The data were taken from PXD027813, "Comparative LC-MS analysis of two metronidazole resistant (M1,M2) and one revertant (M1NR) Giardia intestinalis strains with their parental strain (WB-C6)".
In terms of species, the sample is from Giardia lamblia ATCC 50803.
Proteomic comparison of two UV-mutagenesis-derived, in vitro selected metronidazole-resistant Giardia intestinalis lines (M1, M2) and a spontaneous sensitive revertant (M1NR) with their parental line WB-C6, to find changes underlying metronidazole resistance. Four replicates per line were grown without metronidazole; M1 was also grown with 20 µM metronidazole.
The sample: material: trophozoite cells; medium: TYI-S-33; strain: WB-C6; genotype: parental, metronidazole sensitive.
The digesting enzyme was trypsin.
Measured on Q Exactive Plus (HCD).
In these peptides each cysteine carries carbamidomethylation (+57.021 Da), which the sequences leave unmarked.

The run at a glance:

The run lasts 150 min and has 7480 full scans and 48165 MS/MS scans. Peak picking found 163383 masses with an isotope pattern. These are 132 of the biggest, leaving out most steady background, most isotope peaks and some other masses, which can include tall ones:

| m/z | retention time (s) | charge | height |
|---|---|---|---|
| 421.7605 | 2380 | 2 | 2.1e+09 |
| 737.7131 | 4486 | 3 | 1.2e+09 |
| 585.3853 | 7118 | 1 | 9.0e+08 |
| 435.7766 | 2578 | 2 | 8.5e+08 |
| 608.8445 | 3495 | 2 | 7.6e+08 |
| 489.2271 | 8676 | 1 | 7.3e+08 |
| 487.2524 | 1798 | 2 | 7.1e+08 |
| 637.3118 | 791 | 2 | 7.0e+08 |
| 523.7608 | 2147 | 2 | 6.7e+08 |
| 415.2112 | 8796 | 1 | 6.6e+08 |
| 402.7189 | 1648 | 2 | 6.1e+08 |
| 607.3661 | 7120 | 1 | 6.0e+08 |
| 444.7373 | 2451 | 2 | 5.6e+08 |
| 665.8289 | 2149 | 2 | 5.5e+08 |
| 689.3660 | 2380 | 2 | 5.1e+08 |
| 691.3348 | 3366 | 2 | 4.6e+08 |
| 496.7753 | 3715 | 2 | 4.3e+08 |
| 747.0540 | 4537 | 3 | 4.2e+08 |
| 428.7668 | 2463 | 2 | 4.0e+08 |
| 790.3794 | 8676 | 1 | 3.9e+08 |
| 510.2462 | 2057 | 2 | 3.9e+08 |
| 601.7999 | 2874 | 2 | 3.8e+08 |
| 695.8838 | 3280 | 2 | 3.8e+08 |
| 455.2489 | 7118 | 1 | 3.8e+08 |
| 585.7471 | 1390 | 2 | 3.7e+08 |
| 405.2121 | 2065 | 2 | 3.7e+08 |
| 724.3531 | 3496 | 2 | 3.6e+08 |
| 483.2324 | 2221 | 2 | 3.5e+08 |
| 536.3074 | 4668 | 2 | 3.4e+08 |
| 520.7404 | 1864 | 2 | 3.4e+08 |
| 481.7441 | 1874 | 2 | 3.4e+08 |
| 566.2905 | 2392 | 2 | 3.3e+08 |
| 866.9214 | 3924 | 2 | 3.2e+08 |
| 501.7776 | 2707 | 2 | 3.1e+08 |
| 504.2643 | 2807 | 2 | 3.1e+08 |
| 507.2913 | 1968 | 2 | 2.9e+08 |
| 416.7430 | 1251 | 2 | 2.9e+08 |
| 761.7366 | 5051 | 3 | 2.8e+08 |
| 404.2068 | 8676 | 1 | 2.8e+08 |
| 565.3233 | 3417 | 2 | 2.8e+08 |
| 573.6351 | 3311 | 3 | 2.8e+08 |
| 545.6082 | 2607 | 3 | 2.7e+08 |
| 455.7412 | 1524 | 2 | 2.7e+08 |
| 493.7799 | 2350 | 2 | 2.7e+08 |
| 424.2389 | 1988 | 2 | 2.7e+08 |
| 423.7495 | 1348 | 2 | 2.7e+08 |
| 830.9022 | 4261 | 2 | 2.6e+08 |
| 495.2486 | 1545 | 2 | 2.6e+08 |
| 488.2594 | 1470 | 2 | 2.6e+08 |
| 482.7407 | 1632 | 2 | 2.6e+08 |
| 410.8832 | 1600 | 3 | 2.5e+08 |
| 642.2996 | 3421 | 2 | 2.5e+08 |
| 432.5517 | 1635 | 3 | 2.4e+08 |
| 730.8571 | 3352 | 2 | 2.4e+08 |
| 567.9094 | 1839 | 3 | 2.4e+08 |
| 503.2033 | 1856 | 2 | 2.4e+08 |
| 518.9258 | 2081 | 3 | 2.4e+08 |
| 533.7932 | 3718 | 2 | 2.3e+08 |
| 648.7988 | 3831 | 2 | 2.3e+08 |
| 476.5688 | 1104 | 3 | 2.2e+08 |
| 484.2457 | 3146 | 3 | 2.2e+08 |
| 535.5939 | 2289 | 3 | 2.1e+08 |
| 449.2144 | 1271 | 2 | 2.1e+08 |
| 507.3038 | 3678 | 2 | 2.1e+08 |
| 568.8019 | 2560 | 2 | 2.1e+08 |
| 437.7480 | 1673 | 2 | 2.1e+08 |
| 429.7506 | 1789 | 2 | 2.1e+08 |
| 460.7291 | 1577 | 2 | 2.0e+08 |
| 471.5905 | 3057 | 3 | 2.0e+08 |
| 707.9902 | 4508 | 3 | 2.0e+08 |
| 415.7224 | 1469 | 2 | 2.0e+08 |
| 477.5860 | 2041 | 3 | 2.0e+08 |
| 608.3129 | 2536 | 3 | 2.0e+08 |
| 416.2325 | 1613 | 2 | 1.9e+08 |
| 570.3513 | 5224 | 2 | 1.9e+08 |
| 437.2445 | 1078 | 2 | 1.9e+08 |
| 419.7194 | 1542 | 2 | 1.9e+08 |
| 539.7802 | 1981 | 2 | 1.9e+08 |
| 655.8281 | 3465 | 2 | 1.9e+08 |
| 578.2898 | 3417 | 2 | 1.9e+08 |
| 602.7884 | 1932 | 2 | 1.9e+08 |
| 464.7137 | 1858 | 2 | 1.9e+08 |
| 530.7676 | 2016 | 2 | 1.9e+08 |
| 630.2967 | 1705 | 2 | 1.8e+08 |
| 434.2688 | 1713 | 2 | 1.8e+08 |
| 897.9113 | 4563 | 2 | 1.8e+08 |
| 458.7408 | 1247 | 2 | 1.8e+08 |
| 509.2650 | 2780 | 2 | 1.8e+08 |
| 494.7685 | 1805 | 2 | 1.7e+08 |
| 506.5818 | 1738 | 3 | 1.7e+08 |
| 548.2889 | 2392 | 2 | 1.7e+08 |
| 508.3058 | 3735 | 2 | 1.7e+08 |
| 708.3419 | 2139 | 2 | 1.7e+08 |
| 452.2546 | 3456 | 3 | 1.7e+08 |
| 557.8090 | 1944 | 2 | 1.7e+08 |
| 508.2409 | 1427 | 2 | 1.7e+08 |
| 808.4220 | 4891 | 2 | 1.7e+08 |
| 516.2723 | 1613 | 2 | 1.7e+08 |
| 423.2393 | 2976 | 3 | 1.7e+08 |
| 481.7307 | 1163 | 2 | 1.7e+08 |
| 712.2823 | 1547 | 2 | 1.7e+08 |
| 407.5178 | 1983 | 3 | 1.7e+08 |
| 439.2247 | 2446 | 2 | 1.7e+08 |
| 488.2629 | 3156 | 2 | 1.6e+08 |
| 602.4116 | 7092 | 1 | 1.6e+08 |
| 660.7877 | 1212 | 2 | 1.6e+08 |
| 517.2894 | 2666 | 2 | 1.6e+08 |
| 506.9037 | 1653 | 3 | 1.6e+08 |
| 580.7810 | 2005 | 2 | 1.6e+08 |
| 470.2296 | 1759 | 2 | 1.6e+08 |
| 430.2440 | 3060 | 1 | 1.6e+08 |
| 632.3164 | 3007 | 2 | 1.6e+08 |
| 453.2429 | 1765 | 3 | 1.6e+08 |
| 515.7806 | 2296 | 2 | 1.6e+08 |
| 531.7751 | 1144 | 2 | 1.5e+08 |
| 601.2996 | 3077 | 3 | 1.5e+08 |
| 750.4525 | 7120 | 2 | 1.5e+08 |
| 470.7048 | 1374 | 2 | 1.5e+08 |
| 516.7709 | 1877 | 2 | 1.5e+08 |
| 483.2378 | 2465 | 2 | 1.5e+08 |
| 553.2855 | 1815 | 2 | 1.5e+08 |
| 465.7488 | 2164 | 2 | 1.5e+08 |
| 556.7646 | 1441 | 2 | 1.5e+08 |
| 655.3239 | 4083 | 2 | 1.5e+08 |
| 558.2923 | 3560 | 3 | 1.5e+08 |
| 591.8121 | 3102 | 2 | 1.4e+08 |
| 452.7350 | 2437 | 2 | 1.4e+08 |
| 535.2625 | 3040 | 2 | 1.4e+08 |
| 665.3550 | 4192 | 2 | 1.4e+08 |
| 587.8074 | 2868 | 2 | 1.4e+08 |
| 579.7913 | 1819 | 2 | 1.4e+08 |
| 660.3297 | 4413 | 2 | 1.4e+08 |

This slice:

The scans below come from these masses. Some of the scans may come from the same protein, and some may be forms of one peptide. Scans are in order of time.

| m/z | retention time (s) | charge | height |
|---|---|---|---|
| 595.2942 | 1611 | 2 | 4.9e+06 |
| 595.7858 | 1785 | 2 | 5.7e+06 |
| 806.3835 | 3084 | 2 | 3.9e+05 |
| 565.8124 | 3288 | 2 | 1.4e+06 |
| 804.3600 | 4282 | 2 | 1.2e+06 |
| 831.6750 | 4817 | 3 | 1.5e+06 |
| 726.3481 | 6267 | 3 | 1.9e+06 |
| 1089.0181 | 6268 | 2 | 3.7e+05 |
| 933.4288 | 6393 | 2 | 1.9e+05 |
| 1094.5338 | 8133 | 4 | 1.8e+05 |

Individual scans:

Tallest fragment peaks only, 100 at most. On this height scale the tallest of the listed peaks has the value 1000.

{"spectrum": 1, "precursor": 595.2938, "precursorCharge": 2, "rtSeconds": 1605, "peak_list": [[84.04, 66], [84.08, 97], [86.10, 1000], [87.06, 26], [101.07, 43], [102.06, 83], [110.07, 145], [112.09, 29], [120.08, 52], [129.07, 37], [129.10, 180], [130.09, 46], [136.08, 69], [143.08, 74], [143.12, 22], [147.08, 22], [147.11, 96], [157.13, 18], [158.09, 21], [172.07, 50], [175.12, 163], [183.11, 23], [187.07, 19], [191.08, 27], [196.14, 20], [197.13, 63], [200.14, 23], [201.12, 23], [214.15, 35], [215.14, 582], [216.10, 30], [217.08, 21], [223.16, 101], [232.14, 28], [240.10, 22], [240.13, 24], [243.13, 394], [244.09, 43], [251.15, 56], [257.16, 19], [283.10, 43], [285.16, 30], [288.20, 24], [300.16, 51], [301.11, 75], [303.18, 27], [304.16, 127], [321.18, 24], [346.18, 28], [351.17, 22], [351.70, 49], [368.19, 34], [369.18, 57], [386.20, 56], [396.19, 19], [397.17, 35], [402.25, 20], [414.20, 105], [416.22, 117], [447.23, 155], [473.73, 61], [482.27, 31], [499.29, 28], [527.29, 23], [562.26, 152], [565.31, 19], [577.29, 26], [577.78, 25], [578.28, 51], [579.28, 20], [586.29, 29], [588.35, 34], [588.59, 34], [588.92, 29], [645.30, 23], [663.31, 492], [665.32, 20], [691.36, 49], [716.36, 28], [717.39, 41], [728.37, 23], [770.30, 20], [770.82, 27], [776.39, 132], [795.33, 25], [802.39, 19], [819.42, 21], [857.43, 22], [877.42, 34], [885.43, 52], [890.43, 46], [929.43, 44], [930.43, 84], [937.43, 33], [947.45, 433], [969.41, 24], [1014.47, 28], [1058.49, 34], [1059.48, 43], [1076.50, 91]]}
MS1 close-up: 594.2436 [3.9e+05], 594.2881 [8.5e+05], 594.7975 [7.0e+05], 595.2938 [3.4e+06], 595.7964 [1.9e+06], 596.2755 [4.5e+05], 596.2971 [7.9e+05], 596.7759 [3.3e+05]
Best match: IEGNITDTNGR
Confidence: more likely than not
Other candidates: LEGNITDTNGR (less likely)
Identified fragments (first sequence): {"84.04": "Imm-E-H2O", "86.10": "Imm-L/I", "87.06": "Imm-N", "102.06": "Imm-E", "112.09": "Imm-R-NH3", "158.09": "y1-NH3", "172.07": "int. GN", "175.12": "y1", "187.07": "int. EG", "215.14": "a2", "216.10": "int. TN", "217.08": "int. TD", "232.14": "y2", "243.13": "b2", "283.10": "int. EGN-H2O", "285.16": "int. GNI", "300.16": "b3", "301.11": "int. EGN", "346.18": "y3", "386.20": "a4", "396.19": "b4-H2O", "397.17": "b4-NH3", "414.20": "b4", "447.23": "y4", "499.29": "a5", "527.29": "b5", "562.26": "y5", "586.29": "precursor-H2O++", "645.30": "y6-H2O", "663.31": "y6", "776.39": "y7", "890.43": "y8", "930.43": "y9-NH3", "947.45": "y9", "1058.49": "y10-H2O", "1059.48": "y10-NH3", "1076.50": "y10"}
Probably co-isolated: LEEQLEQSSK, charge 2, m/z 595.80; its peaks: y1 147.11, y3 321.18, y5 578.28, y6 691.36, y7 819.42

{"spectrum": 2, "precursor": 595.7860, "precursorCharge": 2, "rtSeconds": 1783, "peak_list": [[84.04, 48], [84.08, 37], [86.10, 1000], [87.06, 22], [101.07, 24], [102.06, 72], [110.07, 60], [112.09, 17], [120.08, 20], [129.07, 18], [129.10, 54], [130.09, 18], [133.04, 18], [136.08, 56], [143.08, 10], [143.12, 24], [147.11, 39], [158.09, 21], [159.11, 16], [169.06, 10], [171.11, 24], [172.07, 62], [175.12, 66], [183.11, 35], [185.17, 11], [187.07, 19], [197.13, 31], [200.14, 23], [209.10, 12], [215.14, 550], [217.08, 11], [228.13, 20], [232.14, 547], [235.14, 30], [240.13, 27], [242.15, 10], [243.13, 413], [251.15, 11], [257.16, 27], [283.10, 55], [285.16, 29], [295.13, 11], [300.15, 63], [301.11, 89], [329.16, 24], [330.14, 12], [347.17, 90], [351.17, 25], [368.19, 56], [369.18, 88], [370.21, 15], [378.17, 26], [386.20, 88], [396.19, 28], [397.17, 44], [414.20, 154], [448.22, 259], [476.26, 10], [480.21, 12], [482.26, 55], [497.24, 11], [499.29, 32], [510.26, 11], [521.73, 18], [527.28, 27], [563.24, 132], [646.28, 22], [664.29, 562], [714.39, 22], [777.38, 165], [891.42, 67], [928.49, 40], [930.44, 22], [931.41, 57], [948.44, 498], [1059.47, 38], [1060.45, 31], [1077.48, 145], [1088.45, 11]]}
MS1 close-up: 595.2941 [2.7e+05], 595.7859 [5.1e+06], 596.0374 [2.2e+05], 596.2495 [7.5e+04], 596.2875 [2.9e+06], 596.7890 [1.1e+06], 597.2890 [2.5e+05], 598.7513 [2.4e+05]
Best match: IEGNITDTN(+0.98)GR
Confidence: more likely than not
Other candidates: LEGNITDTN(+0.98)GR (less likely)
Identified fragments (first sequence): {"84.04": "Imm-E-H2O", "86.10": "Imm-L/I", "87.06": "Imm-N", "102.06": "Imm-E", "112.09": "Imm-R-NH3", "158.09": "y1-NH3", "169.06": "int. EG-H2O", "172.07": "int. GN", "175.12": "y1", "187.07": "int. EG", "200.14": "int. NI-CO", "215.14": "a2", "217.08": "int. TD", "228.13": "int. NI", "232.14": "y2", "243.13": "b2", "283.10": "int. EGN-H2O", "285.16": "int. GNI", "300.15": "b3", "301.11": "int. EGN", "329.16": "y3-H2O", "330.14": "y3-NH3", "347.17": "y3", "386.20": "a4", "396.19": "b4-H2O", "397.17": "b4-NH3", "414.20": "b4", "448.22": "y4", "499.29": "a5", "510.26": "b5-NH3", "527.28": "b5", "563.24": "y5", "646.28": "y6-H2O", "664.29": "y6", "777.38": "y7", "891.42": "y8", "931.41": "y9-NH3", "948.44": "y9", "1059.47": "y10-H2O", "1060.45": "y10-NH3", "1077.48": "y10"}

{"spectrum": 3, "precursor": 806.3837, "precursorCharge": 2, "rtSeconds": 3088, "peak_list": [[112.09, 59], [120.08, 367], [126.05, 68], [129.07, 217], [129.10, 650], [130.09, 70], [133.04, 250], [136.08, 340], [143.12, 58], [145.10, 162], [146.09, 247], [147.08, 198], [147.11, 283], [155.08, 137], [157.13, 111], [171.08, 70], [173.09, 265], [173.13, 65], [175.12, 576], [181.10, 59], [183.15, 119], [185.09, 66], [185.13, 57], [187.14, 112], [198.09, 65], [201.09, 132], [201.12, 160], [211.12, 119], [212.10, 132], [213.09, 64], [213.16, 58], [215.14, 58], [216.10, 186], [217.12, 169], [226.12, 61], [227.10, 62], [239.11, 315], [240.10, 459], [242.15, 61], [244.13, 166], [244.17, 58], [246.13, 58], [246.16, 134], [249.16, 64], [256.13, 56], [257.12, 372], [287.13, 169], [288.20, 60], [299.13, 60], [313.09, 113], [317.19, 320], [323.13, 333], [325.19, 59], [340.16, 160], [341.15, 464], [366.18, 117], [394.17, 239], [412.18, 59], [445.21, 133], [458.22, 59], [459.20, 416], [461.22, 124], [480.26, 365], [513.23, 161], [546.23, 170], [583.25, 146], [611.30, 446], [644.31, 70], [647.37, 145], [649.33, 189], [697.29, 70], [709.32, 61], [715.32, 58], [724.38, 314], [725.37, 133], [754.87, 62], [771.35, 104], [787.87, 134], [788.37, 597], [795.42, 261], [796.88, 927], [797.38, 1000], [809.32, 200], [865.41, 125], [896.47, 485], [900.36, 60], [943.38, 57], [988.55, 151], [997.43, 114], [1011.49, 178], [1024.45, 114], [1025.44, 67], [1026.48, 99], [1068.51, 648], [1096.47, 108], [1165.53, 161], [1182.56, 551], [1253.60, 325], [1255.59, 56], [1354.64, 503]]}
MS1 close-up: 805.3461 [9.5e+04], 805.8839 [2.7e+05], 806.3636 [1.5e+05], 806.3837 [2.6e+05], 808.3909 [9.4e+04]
Best match: QQTANGDTALMYAAR isolated at M+1
Confidence: almost certain
Other candidates: n/a
Identified fragments: {"112.09": "Imm-R-NH3", "136.08": "Imm-Y", "145.10": "int. TA-CO", "155.08": "int. TA-H2O", "157.13": "int. AL-CO", "173.09": "int. TA", "175.12": "y1", "185.13": "int. AL", "239.11": "b2-H2O", "240.10": "b2-NH3", "246.16": "y2", "257.12": "b2", "287.13": "int. TAN", "317.19": "y3", "340.16": "b3-H2O", "341.15": "b3-NH3", "412.18": "b4-NH3", "480.26": "y4", "583.25": "b6-NH3", "611.30": "y5", "697.29": "b7-H2O", "724.38": "y6", "795.42": "y7", "796.88": "precursor-H2O++", "797.38": "precursor-NH3++", "896.47": "y8", "1011.49": "y9", "1068.51": "y10", "1165.53": "y11-NH3", "1182.56": "y11", "1253.60": "y12", "1354.64": "y13"}

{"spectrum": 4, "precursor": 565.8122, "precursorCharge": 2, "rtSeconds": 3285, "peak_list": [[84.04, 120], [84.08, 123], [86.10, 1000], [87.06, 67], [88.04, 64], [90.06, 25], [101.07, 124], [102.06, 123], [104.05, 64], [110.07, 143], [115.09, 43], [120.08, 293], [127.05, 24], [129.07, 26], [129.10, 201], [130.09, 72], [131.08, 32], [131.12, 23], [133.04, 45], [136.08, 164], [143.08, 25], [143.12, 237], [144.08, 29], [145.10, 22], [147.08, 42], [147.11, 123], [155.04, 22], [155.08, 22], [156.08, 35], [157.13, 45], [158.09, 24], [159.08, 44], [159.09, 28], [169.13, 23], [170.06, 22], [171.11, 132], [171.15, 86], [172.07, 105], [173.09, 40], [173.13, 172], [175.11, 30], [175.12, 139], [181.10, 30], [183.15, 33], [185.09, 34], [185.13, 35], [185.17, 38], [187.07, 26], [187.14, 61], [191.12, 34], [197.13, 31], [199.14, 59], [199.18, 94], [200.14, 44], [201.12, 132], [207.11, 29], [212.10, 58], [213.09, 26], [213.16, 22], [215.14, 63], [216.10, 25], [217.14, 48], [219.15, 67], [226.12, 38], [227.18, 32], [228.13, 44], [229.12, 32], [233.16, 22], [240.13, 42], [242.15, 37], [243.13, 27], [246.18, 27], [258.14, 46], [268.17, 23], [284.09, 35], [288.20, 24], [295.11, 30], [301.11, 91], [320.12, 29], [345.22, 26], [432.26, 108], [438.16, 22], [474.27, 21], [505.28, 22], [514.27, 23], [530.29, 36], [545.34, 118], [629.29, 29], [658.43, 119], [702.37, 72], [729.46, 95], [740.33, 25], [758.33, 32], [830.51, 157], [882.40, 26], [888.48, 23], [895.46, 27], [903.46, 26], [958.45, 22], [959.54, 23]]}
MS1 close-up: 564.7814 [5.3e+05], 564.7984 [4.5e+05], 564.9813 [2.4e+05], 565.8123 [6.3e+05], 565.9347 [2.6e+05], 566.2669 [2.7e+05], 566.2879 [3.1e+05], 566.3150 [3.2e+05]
Best match: NGETALISAVR
Confidence: almost certain
Other candidates: n/a
Identified fragments: {"84.04": "Imm-E-H2O", "86.10": "Imm-L/I", "87.06": "a1", "102.06": "Imm-E", "144.08": "a2", "155.04": "b2-NH3", "158.09": "y1-NH3", "172.07": "b2", "175.12": "y1", "240.13": "int. SAV-H2O", "258.14": "int. SAV", "284.09": "b3-NH3", "301.11": "b3", "345.22": "y3", "432.26": "y4", "545.34": "y5", "658.43": "y6", "729.46": "y7", "830.51": "y8"}

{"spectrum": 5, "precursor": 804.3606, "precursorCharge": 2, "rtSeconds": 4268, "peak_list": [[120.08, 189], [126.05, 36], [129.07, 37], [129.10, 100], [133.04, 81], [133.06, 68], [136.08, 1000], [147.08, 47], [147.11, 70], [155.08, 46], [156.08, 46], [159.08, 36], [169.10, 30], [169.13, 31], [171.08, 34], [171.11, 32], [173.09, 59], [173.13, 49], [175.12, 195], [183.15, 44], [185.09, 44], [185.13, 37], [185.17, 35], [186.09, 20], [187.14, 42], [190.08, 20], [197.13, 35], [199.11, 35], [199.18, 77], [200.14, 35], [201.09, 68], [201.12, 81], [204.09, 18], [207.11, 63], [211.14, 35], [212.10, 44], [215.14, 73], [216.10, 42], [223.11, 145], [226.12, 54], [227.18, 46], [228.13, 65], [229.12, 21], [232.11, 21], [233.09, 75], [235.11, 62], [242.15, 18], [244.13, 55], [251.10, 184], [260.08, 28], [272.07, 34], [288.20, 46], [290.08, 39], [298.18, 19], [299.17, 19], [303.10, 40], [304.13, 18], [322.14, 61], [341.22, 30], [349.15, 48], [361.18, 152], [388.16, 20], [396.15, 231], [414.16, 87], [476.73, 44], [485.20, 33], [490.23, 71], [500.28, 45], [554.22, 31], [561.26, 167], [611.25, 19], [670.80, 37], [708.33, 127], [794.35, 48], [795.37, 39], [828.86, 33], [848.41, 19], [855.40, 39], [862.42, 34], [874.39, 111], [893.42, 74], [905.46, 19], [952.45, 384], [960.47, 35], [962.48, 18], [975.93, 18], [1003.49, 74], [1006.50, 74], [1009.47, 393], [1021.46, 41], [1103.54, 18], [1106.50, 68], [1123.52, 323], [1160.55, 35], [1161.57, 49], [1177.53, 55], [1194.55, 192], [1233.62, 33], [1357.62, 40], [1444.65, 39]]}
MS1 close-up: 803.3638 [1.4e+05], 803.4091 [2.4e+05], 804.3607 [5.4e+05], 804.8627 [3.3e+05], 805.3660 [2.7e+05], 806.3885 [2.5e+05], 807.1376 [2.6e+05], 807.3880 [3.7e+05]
Best match: YSYANGPFFAEGER
Confidence: almost certain
Other candidates: n/a
Identified fragments: {"120.08": "Imm-F", "136.08": "Imm-Y", "155.08": "int. GP", "173.09": "int. AE-CO", "175.12": "y1", "186.09": "int. AN", "201.09": "int. AE", "207.11": "int. YA-CO", "223.11": "a2", "233.09": "b2-H2O", "235.11": "int. YA", "251.10": "b2", "304.13": "int. SYA-H2O", "322.14": "int. SYA", "349.15": "int. YAN", "361.18": "y3", "396.15": "b3-H2O", "414.16": "b3", "476.73": "y8++", "485.20": "b4", "490.23": "y4", "561.26": "y5", "670.80": "y12-NH3++", "708.33": "y6", "855.40": "y7", "952.45": "y8", "1009.47": "y9", "1106.50": "y10-NH3", "1123.52": "y10", "1177.53": "y11-NH3", "1194.55": "y11", "1357.62": "y12", "1444.65": "y13"}

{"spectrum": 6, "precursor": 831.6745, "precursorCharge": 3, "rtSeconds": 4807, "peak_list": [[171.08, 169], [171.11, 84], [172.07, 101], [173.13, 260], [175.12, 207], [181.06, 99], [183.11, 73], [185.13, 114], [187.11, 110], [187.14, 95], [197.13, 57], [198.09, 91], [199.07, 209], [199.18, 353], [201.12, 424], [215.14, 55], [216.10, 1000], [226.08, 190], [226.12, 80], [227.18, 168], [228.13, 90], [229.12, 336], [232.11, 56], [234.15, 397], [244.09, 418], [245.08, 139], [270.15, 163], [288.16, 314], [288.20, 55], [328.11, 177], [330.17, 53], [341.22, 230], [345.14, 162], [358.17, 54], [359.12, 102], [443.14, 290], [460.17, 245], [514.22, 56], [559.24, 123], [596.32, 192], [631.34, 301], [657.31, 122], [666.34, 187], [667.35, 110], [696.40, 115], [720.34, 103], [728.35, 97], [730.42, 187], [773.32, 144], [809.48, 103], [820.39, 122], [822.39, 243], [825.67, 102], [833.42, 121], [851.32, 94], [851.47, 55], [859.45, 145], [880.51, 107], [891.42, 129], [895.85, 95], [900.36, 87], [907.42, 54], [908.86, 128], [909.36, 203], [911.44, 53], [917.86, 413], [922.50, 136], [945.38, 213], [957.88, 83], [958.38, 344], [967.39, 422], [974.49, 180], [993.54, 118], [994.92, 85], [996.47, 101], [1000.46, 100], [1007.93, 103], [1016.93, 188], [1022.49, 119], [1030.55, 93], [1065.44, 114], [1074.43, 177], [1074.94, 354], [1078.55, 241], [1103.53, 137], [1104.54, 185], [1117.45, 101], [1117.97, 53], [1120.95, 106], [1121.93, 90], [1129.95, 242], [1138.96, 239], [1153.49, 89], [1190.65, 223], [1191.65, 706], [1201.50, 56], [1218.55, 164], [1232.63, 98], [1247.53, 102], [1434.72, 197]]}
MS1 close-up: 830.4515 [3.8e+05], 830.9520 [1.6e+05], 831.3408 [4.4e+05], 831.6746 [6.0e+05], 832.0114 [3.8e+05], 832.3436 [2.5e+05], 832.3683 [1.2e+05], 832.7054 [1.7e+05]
Best match: VEGGMQDNDGYTAMMYAAMNGHK isolated at M+2
Confidence: about even
Other candidates: VEGGMQ(+0.98)DNDGYTAMMYAAMNGHK isolated at M+1 (less likely)
Identified fragments (first sequence): {"201.12": "a2", "229.12": "b2", "657.31": "y6", "728.35": "y7", "891.42": "y8", "945.38": "y17++", "1074.94": "y19++", "1153.49": "y10"}

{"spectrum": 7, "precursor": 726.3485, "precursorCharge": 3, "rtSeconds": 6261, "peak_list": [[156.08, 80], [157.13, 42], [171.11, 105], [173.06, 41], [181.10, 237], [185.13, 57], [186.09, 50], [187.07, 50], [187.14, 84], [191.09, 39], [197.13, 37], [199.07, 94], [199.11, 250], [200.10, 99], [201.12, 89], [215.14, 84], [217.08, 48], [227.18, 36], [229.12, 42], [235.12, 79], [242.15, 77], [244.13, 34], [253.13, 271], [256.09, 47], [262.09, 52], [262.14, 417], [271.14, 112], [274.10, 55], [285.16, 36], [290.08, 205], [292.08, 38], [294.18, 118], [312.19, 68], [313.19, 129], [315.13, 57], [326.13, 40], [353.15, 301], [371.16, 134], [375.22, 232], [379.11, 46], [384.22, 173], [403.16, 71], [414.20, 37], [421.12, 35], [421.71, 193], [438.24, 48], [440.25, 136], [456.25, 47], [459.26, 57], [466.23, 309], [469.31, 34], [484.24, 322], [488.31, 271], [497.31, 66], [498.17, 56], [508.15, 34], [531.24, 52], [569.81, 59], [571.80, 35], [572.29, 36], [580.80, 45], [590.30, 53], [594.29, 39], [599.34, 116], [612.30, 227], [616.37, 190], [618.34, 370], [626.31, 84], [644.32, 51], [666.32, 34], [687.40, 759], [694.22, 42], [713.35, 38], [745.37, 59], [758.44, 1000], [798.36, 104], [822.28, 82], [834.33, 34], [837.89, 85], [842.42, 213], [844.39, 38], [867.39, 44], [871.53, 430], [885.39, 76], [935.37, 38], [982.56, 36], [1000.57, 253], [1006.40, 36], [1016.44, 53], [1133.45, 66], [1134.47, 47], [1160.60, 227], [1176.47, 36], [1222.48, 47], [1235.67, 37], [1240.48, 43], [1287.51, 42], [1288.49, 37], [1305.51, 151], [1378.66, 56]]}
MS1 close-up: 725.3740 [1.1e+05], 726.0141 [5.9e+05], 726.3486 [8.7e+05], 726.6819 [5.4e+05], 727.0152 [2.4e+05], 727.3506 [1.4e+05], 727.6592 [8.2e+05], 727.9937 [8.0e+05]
Best match: GDPTIQGESMCELAAQLIDK isolated at M+1
Confidence: almost certain
Other candidates: n/a
Identified fragments: {"157.13": "int. LA-CO", "171.11": "int. PT-CO", "173.06": "b2", "181.10": "int. PT-H2O", "185.13": "int. LA", "186.09": "int. QG", "187.07": "int. GE", "187.14": "int. TI-CO", "197.13": "int. TI-H2O", "199.07": "int. ES-H2O", "199.11": "int. PT", "200.10": "int. AQ", "201.12": "int. ID-CO", "215.14": "int. TI", "217.08": "int. ES", "227.18": "int. LI", "229.12": "int. ID", "242.15": "int. IQ", "244.13": "y2-H2O", "256.09": "int. GES-H2O", "262.09": "int. CE-CO", "262.14": "y2", "271.14": "int. AAQ", "274.10": "int. GES", "290.08": "int. CE", "292.08": "int. MC", "294.18": "int. PTI-H2O", "312.19": "int. PTI", "313.19": "int. AQL", "315.13": "int. QGE", "353.15": "b4-H2O", "371.16": "b4", "375.22": "y3", "379.11": "int. SMC", "384.22": "int. LAAQ", "403.16": "int. CEL", "421.12": "int. MCE", "440.25": "int. PTIQ", "456.25": "a5", "466.23": "b5-H2O", "484.24": "b5", "488.31": "y4", "508.15": "int. ESMC", "571.80": "y10-H2O++", "572.29": "y10-NH3++", "580.80": "y10++", "594.29": "b6-H2O", "599.34": "y5-NH3", "612.30": "b6", "616.37": "y5", "626.31": "int. PTIQGE", "687.40": "y6", "758.44": "y7", "798.36": "b8", "837.89": "y15-H2O++", "871.53": "y8", "885.39": "b9", "982.56": "y9-H2O", "1000.57": "y9", "1016.44": "b10", "1160.60": "y10", "1176.47": "b11", "1288.49": "b12-NH3", "1305.51": "b12", "1378.66": "y12"}

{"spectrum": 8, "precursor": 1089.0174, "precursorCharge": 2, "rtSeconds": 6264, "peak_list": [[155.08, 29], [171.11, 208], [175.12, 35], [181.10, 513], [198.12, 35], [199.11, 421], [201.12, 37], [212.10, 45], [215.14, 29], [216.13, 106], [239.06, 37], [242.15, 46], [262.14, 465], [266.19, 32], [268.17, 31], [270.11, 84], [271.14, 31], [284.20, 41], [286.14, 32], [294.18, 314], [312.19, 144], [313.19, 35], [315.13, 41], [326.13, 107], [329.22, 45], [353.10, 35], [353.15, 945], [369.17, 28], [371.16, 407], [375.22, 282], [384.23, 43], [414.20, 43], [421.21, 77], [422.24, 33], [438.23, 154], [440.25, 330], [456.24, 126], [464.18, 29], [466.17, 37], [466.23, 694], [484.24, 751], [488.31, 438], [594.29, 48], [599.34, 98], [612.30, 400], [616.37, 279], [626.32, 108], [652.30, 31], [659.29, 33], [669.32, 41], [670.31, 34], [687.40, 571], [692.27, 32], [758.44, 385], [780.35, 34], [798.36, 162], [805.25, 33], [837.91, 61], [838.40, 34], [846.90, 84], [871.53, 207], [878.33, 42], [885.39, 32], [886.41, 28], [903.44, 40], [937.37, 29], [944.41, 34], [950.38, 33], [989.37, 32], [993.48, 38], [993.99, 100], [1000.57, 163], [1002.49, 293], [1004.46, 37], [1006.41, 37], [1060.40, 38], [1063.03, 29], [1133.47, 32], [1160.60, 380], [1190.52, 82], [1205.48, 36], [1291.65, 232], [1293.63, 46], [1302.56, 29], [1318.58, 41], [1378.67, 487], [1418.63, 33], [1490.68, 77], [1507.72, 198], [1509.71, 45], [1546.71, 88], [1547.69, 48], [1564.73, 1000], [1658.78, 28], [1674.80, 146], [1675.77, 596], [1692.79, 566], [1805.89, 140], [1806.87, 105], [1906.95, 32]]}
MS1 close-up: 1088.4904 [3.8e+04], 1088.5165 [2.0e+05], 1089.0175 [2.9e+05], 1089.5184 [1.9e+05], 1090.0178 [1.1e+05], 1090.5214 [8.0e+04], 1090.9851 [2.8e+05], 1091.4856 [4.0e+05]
Best match: GDPTIQGESMCELAAQLIDK isolated at M+1
Confidence: almost certain
Other candidates: n/a
Identified fragments: {"171.11": "int. PT-CO", "181.10": "int. PT-H2O", "199.11": "int. PT", "215.14": "int. TI", "242.15": "int. IQ", "262.14": "y2", "270.11": "b3", "271.14": "int. AAQ", "294.18": "int. PTI-H2O", "312.19": "int. PTI", "313.19": "int. AQL", "315.13": "int. QGE", "353.15": "b4-H2O", "371.16": "b4", "375.22": "y3", "384.23": "int. LAAQ", "440.25": "int. PTIQ", "456.24": "a5", "466.23": "b5-H2O", "484.24": "b5", "488.31": "y4", "594.29": "b6-H2O", "599.34": "y5-NH3", "612.30": "b6", "616.37": "y5", "626.32": "int. PTIQGE", "652.30": "b7-NH3", "669.32": "b7", "687.40": "y6", "758.44": "y7", "780.35": "b8-H2O", "798.36": "b8", "846.90": "y15++", "871.53": "y8", "885.39": "b9", "903.44": "y16++", "1000.57": "y9", "1002.49": "y18++", "1160.60": "y10", "1291.65": "y11", "1378.67": "y12", "1490.68": "y13-NH3", "1507.72": "y13", "1546.71": "y14-H2O", "1564.73": "y14", "1675.77": "y15-NH3", "1692.79": "y15", "1805.89": "y16"}

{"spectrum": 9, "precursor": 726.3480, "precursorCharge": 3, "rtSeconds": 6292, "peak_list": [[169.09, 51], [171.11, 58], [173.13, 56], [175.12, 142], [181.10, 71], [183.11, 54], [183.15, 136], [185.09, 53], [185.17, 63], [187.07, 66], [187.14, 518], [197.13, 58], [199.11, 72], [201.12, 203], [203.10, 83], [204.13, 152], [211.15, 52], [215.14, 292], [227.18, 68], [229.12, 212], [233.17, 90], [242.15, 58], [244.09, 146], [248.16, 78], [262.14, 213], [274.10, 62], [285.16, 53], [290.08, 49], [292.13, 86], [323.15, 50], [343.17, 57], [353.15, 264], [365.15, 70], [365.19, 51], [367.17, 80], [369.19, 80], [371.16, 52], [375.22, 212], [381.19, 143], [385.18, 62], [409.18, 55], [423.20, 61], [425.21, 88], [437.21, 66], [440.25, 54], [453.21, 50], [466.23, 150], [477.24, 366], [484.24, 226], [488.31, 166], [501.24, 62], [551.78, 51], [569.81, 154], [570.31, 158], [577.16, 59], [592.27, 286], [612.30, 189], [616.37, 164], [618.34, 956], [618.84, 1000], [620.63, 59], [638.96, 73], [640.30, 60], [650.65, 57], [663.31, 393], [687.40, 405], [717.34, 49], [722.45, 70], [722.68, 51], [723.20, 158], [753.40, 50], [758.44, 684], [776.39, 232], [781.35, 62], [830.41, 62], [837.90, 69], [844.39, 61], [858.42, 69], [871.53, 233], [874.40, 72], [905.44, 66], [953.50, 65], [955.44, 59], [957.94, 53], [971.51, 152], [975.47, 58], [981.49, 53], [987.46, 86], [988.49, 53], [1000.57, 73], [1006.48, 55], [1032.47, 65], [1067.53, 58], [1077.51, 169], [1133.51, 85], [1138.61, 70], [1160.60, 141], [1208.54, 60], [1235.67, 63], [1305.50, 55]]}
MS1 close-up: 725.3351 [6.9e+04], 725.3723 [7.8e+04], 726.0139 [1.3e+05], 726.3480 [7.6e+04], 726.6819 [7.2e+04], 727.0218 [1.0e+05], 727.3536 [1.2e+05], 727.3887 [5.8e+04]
Best match: GDPTIQGESMCELAAQLIDK isolated at M+1
Confidence: almost certain
Other candidates: n/a
Identified fragments: {"262.14": "y2", "274.10": "int. GES", "353.15": "b4-H2O", "371.16": "b4", "375.22": "y3", "440.25": "int. PTIQ", "466.23": "b5-H2O", "484.24": "b5", "488.31": "y4", "612.30": "b6", "616.37": "y5", "687.40": "y6", "758.44": "y7", "837.90": "y15-H2O++", "871.53": "y8", "1000.57": "y9", "1160.60": "y10", "1305.50": "b12"}

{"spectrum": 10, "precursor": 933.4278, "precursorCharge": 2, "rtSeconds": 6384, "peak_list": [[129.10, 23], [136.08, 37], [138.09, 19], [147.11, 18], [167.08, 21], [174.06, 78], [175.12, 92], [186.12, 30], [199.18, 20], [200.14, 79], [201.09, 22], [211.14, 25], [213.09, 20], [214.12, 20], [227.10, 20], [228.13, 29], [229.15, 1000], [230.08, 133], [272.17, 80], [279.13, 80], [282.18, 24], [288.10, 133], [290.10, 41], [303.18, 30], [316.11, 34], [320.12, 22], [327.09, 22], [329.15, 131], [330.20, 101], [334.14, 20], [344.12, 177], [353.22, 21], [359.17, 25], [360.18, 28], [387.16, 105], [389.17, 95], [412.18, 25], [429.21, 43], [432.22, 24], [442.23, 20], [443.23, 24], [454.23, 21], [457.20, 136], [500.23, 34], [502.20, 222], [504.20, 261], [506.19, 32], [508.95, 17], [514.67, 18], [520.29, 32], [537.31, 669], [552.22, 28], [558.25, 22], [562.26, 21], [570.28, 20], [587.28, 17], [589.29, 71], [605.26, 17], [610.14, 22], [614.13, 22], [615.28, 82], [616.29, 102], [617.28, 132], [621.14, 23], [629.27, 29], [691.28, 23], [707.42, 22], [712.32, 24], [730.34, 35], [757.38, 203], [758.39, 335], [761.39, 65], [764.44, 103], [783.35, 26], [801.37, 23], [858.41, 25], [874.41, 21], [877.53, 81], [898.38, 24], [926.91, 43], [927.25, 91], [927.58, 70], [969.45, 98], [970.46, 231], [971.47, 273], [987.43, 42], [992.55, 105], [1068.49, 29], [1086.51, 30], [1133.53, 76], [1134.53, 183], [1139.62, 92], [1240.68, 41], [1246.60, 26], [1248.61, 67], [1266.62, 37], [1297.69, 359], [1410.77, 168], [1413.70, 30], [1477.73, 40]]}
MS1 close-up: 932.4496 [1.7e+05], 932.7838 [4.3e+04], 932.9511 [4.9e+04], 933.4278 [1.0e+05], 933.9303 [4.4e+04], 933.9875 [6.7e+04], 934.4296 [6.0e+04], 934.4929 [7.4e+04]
Best match: ADEALETADAVSMTMTPL
Confidence: almost certain
Other candidates: n/a
Identified fragments: {"211.14": "y2-H2O", "229.15": "y2", "316.11": "b3", "330.20": "y3", "443.23": "y4-H2O", "500.23": "b5", "629.27": "b6", "712.32": "b7-H2O", "730.34": "b7", "783.35": "b8-H2O", "801.37": "b8", "898.38": "b9-H2O", "987.43": "b10", "1068.49": "b11-H2O", "1086.51": "b11"}

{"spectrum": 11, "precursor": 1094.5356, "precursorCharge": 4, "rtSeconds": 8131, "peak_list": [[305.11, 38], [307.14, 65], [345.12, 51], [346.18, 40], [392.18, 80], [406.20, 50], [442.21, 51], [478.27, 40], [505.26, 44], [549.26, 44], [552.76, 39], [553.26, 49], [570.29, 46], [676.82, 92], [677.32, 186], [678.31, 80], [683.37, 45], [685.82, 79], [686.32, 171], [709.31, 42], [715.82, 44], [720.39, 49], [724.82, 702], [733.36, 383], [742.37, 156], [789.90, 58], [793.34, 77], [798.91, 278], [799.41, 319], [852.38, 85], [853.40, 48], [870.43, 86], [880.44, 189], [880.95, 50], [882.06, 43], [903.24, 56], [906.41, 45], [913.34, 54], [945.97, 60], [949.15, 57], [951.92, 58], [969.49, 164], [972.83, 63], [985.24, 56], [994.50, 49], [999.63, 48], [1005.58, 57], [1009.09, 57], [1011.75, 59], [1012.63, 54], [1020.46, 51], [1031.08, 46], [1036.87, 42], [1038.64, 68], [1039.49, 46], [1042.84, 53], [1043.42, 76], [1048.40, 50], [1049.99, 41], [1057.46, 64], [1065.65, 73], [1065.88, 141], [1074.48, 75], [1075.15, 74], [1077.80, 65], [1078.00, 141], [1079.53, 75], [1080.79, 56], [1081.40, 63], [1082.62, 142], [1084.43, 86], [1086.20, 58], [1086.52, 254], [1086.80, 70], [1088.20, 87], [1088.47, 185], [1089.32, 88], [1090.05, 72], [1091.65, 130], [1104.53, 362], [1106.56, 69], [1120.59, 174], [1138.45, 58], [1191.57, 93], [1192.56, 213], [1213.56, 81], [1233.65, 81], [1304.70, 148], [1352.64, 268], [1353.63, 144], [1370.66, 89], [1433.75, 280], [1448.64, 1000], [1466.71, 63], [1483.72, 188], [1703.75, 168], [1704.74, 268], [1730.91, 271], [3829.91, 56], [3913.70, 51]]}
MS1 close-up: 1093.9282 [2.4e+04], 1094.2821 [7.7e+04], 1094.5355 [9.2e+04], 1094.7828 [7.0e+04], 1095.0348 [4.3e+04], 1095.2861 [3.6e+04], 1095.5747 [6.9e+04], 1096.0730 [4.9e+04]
Best match: LPTATEQEVQDGTLLYEVIVENLNPSAPCSPTLDEELCK isolated at M+2
Confidence: highly likely
Other candidates: n/a
Identified fragments: {"307.14": "y2", "345.12": "int. PCS", "392.18": "int. YEV", "406.20": "int. LYE", "505.26": "int. LYEV", "549.26": "y4", "552.76": "y9++", "553.26": "y9++ iso1", "678.31": "y5", "715.82": "y12-H2O++", "724.82": "y12++", "793.34": "y6", "852.38": "y15++", "853.40": "b8-NH3", "870.43": "b8", "906.41": "y7", "969.49": "b9", "1079.53": "b10-H2O", "1086.52": "y9-H2O", "1104.53": "y9", "1191.57": "y10", "1352.64": "b13-H2O", "1353.63": "b13-NH3", "1370.66": "b13", "1448.64": "y12", "1466.71": "b14-NH3", "1483.72": "b14", "1703.75": "y15", "1704.74": "y15 iso1"}

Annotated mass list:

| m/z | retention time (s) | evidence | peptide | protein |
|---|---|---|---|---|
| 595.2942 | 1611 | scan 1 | IEGNITDTNGR (I or L uncertain) | Ankyrin repeat protein 1 (A8B3N5) |
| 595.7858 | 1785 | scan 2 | IEGNITDTN(+0.98)GR (I or L uncertain) | Ankyrin repeat protein 1 (A8B3N5) |
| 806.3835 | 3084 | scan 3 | QQTANGDTALMYAAR isolated at M+1 | Ankyrin repeat protein 1 (A8B3N5) |
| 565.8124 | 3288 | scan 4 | NGETALISAVR | Ankyrin repeat protein 1 (A8B3N5) |
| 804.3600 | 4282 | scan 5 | YSYANGPFFAEGER | Ankyrin repeat protein 1 (A8B3N5) |
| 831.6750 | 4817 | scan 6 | VEGGMQDNDGYTAMMYAAMNGHK isolated at M+2 (uncertain) | Ankyrin repeat protein 1 (A8B3N5), if the peptide is right |
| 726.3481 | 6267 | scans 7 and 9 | GDPTIQGESMCELAAQLIDK isolated at M+1 | Ankyrin repeat protein 1 (A8B3N5) |
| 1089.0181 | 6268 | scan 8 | GDPTIQGESMCELAAQLIDK isolated at M+1 | Ankyrin repeat protein 1 (A8B3N5) |
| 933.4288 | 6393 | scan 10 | ADEALETADAVSMTMTPL | Ankyrin repeat protein 1 (A8B3N5) |
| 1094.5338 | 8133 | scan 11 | LPTATEQEVQDGTLLYEVIVENLNPSAPCSPTLDEELCK isolated at M+2 | Ankyrin repeat protein 1 (A8B3N5) |

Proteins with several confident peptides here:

- Scans 1, 2, 3, 4, 5, 7, 8, 9, 10 and 11: 7 peptides of Ankyrin repeat protein 1 (GL50803_007268, A8B3N5). These scans cover residues 758-796, 822-835, 851-888, 910-924, 945-955 and 1093-1103 of its 1156 residues. Scan 6 may belong here too.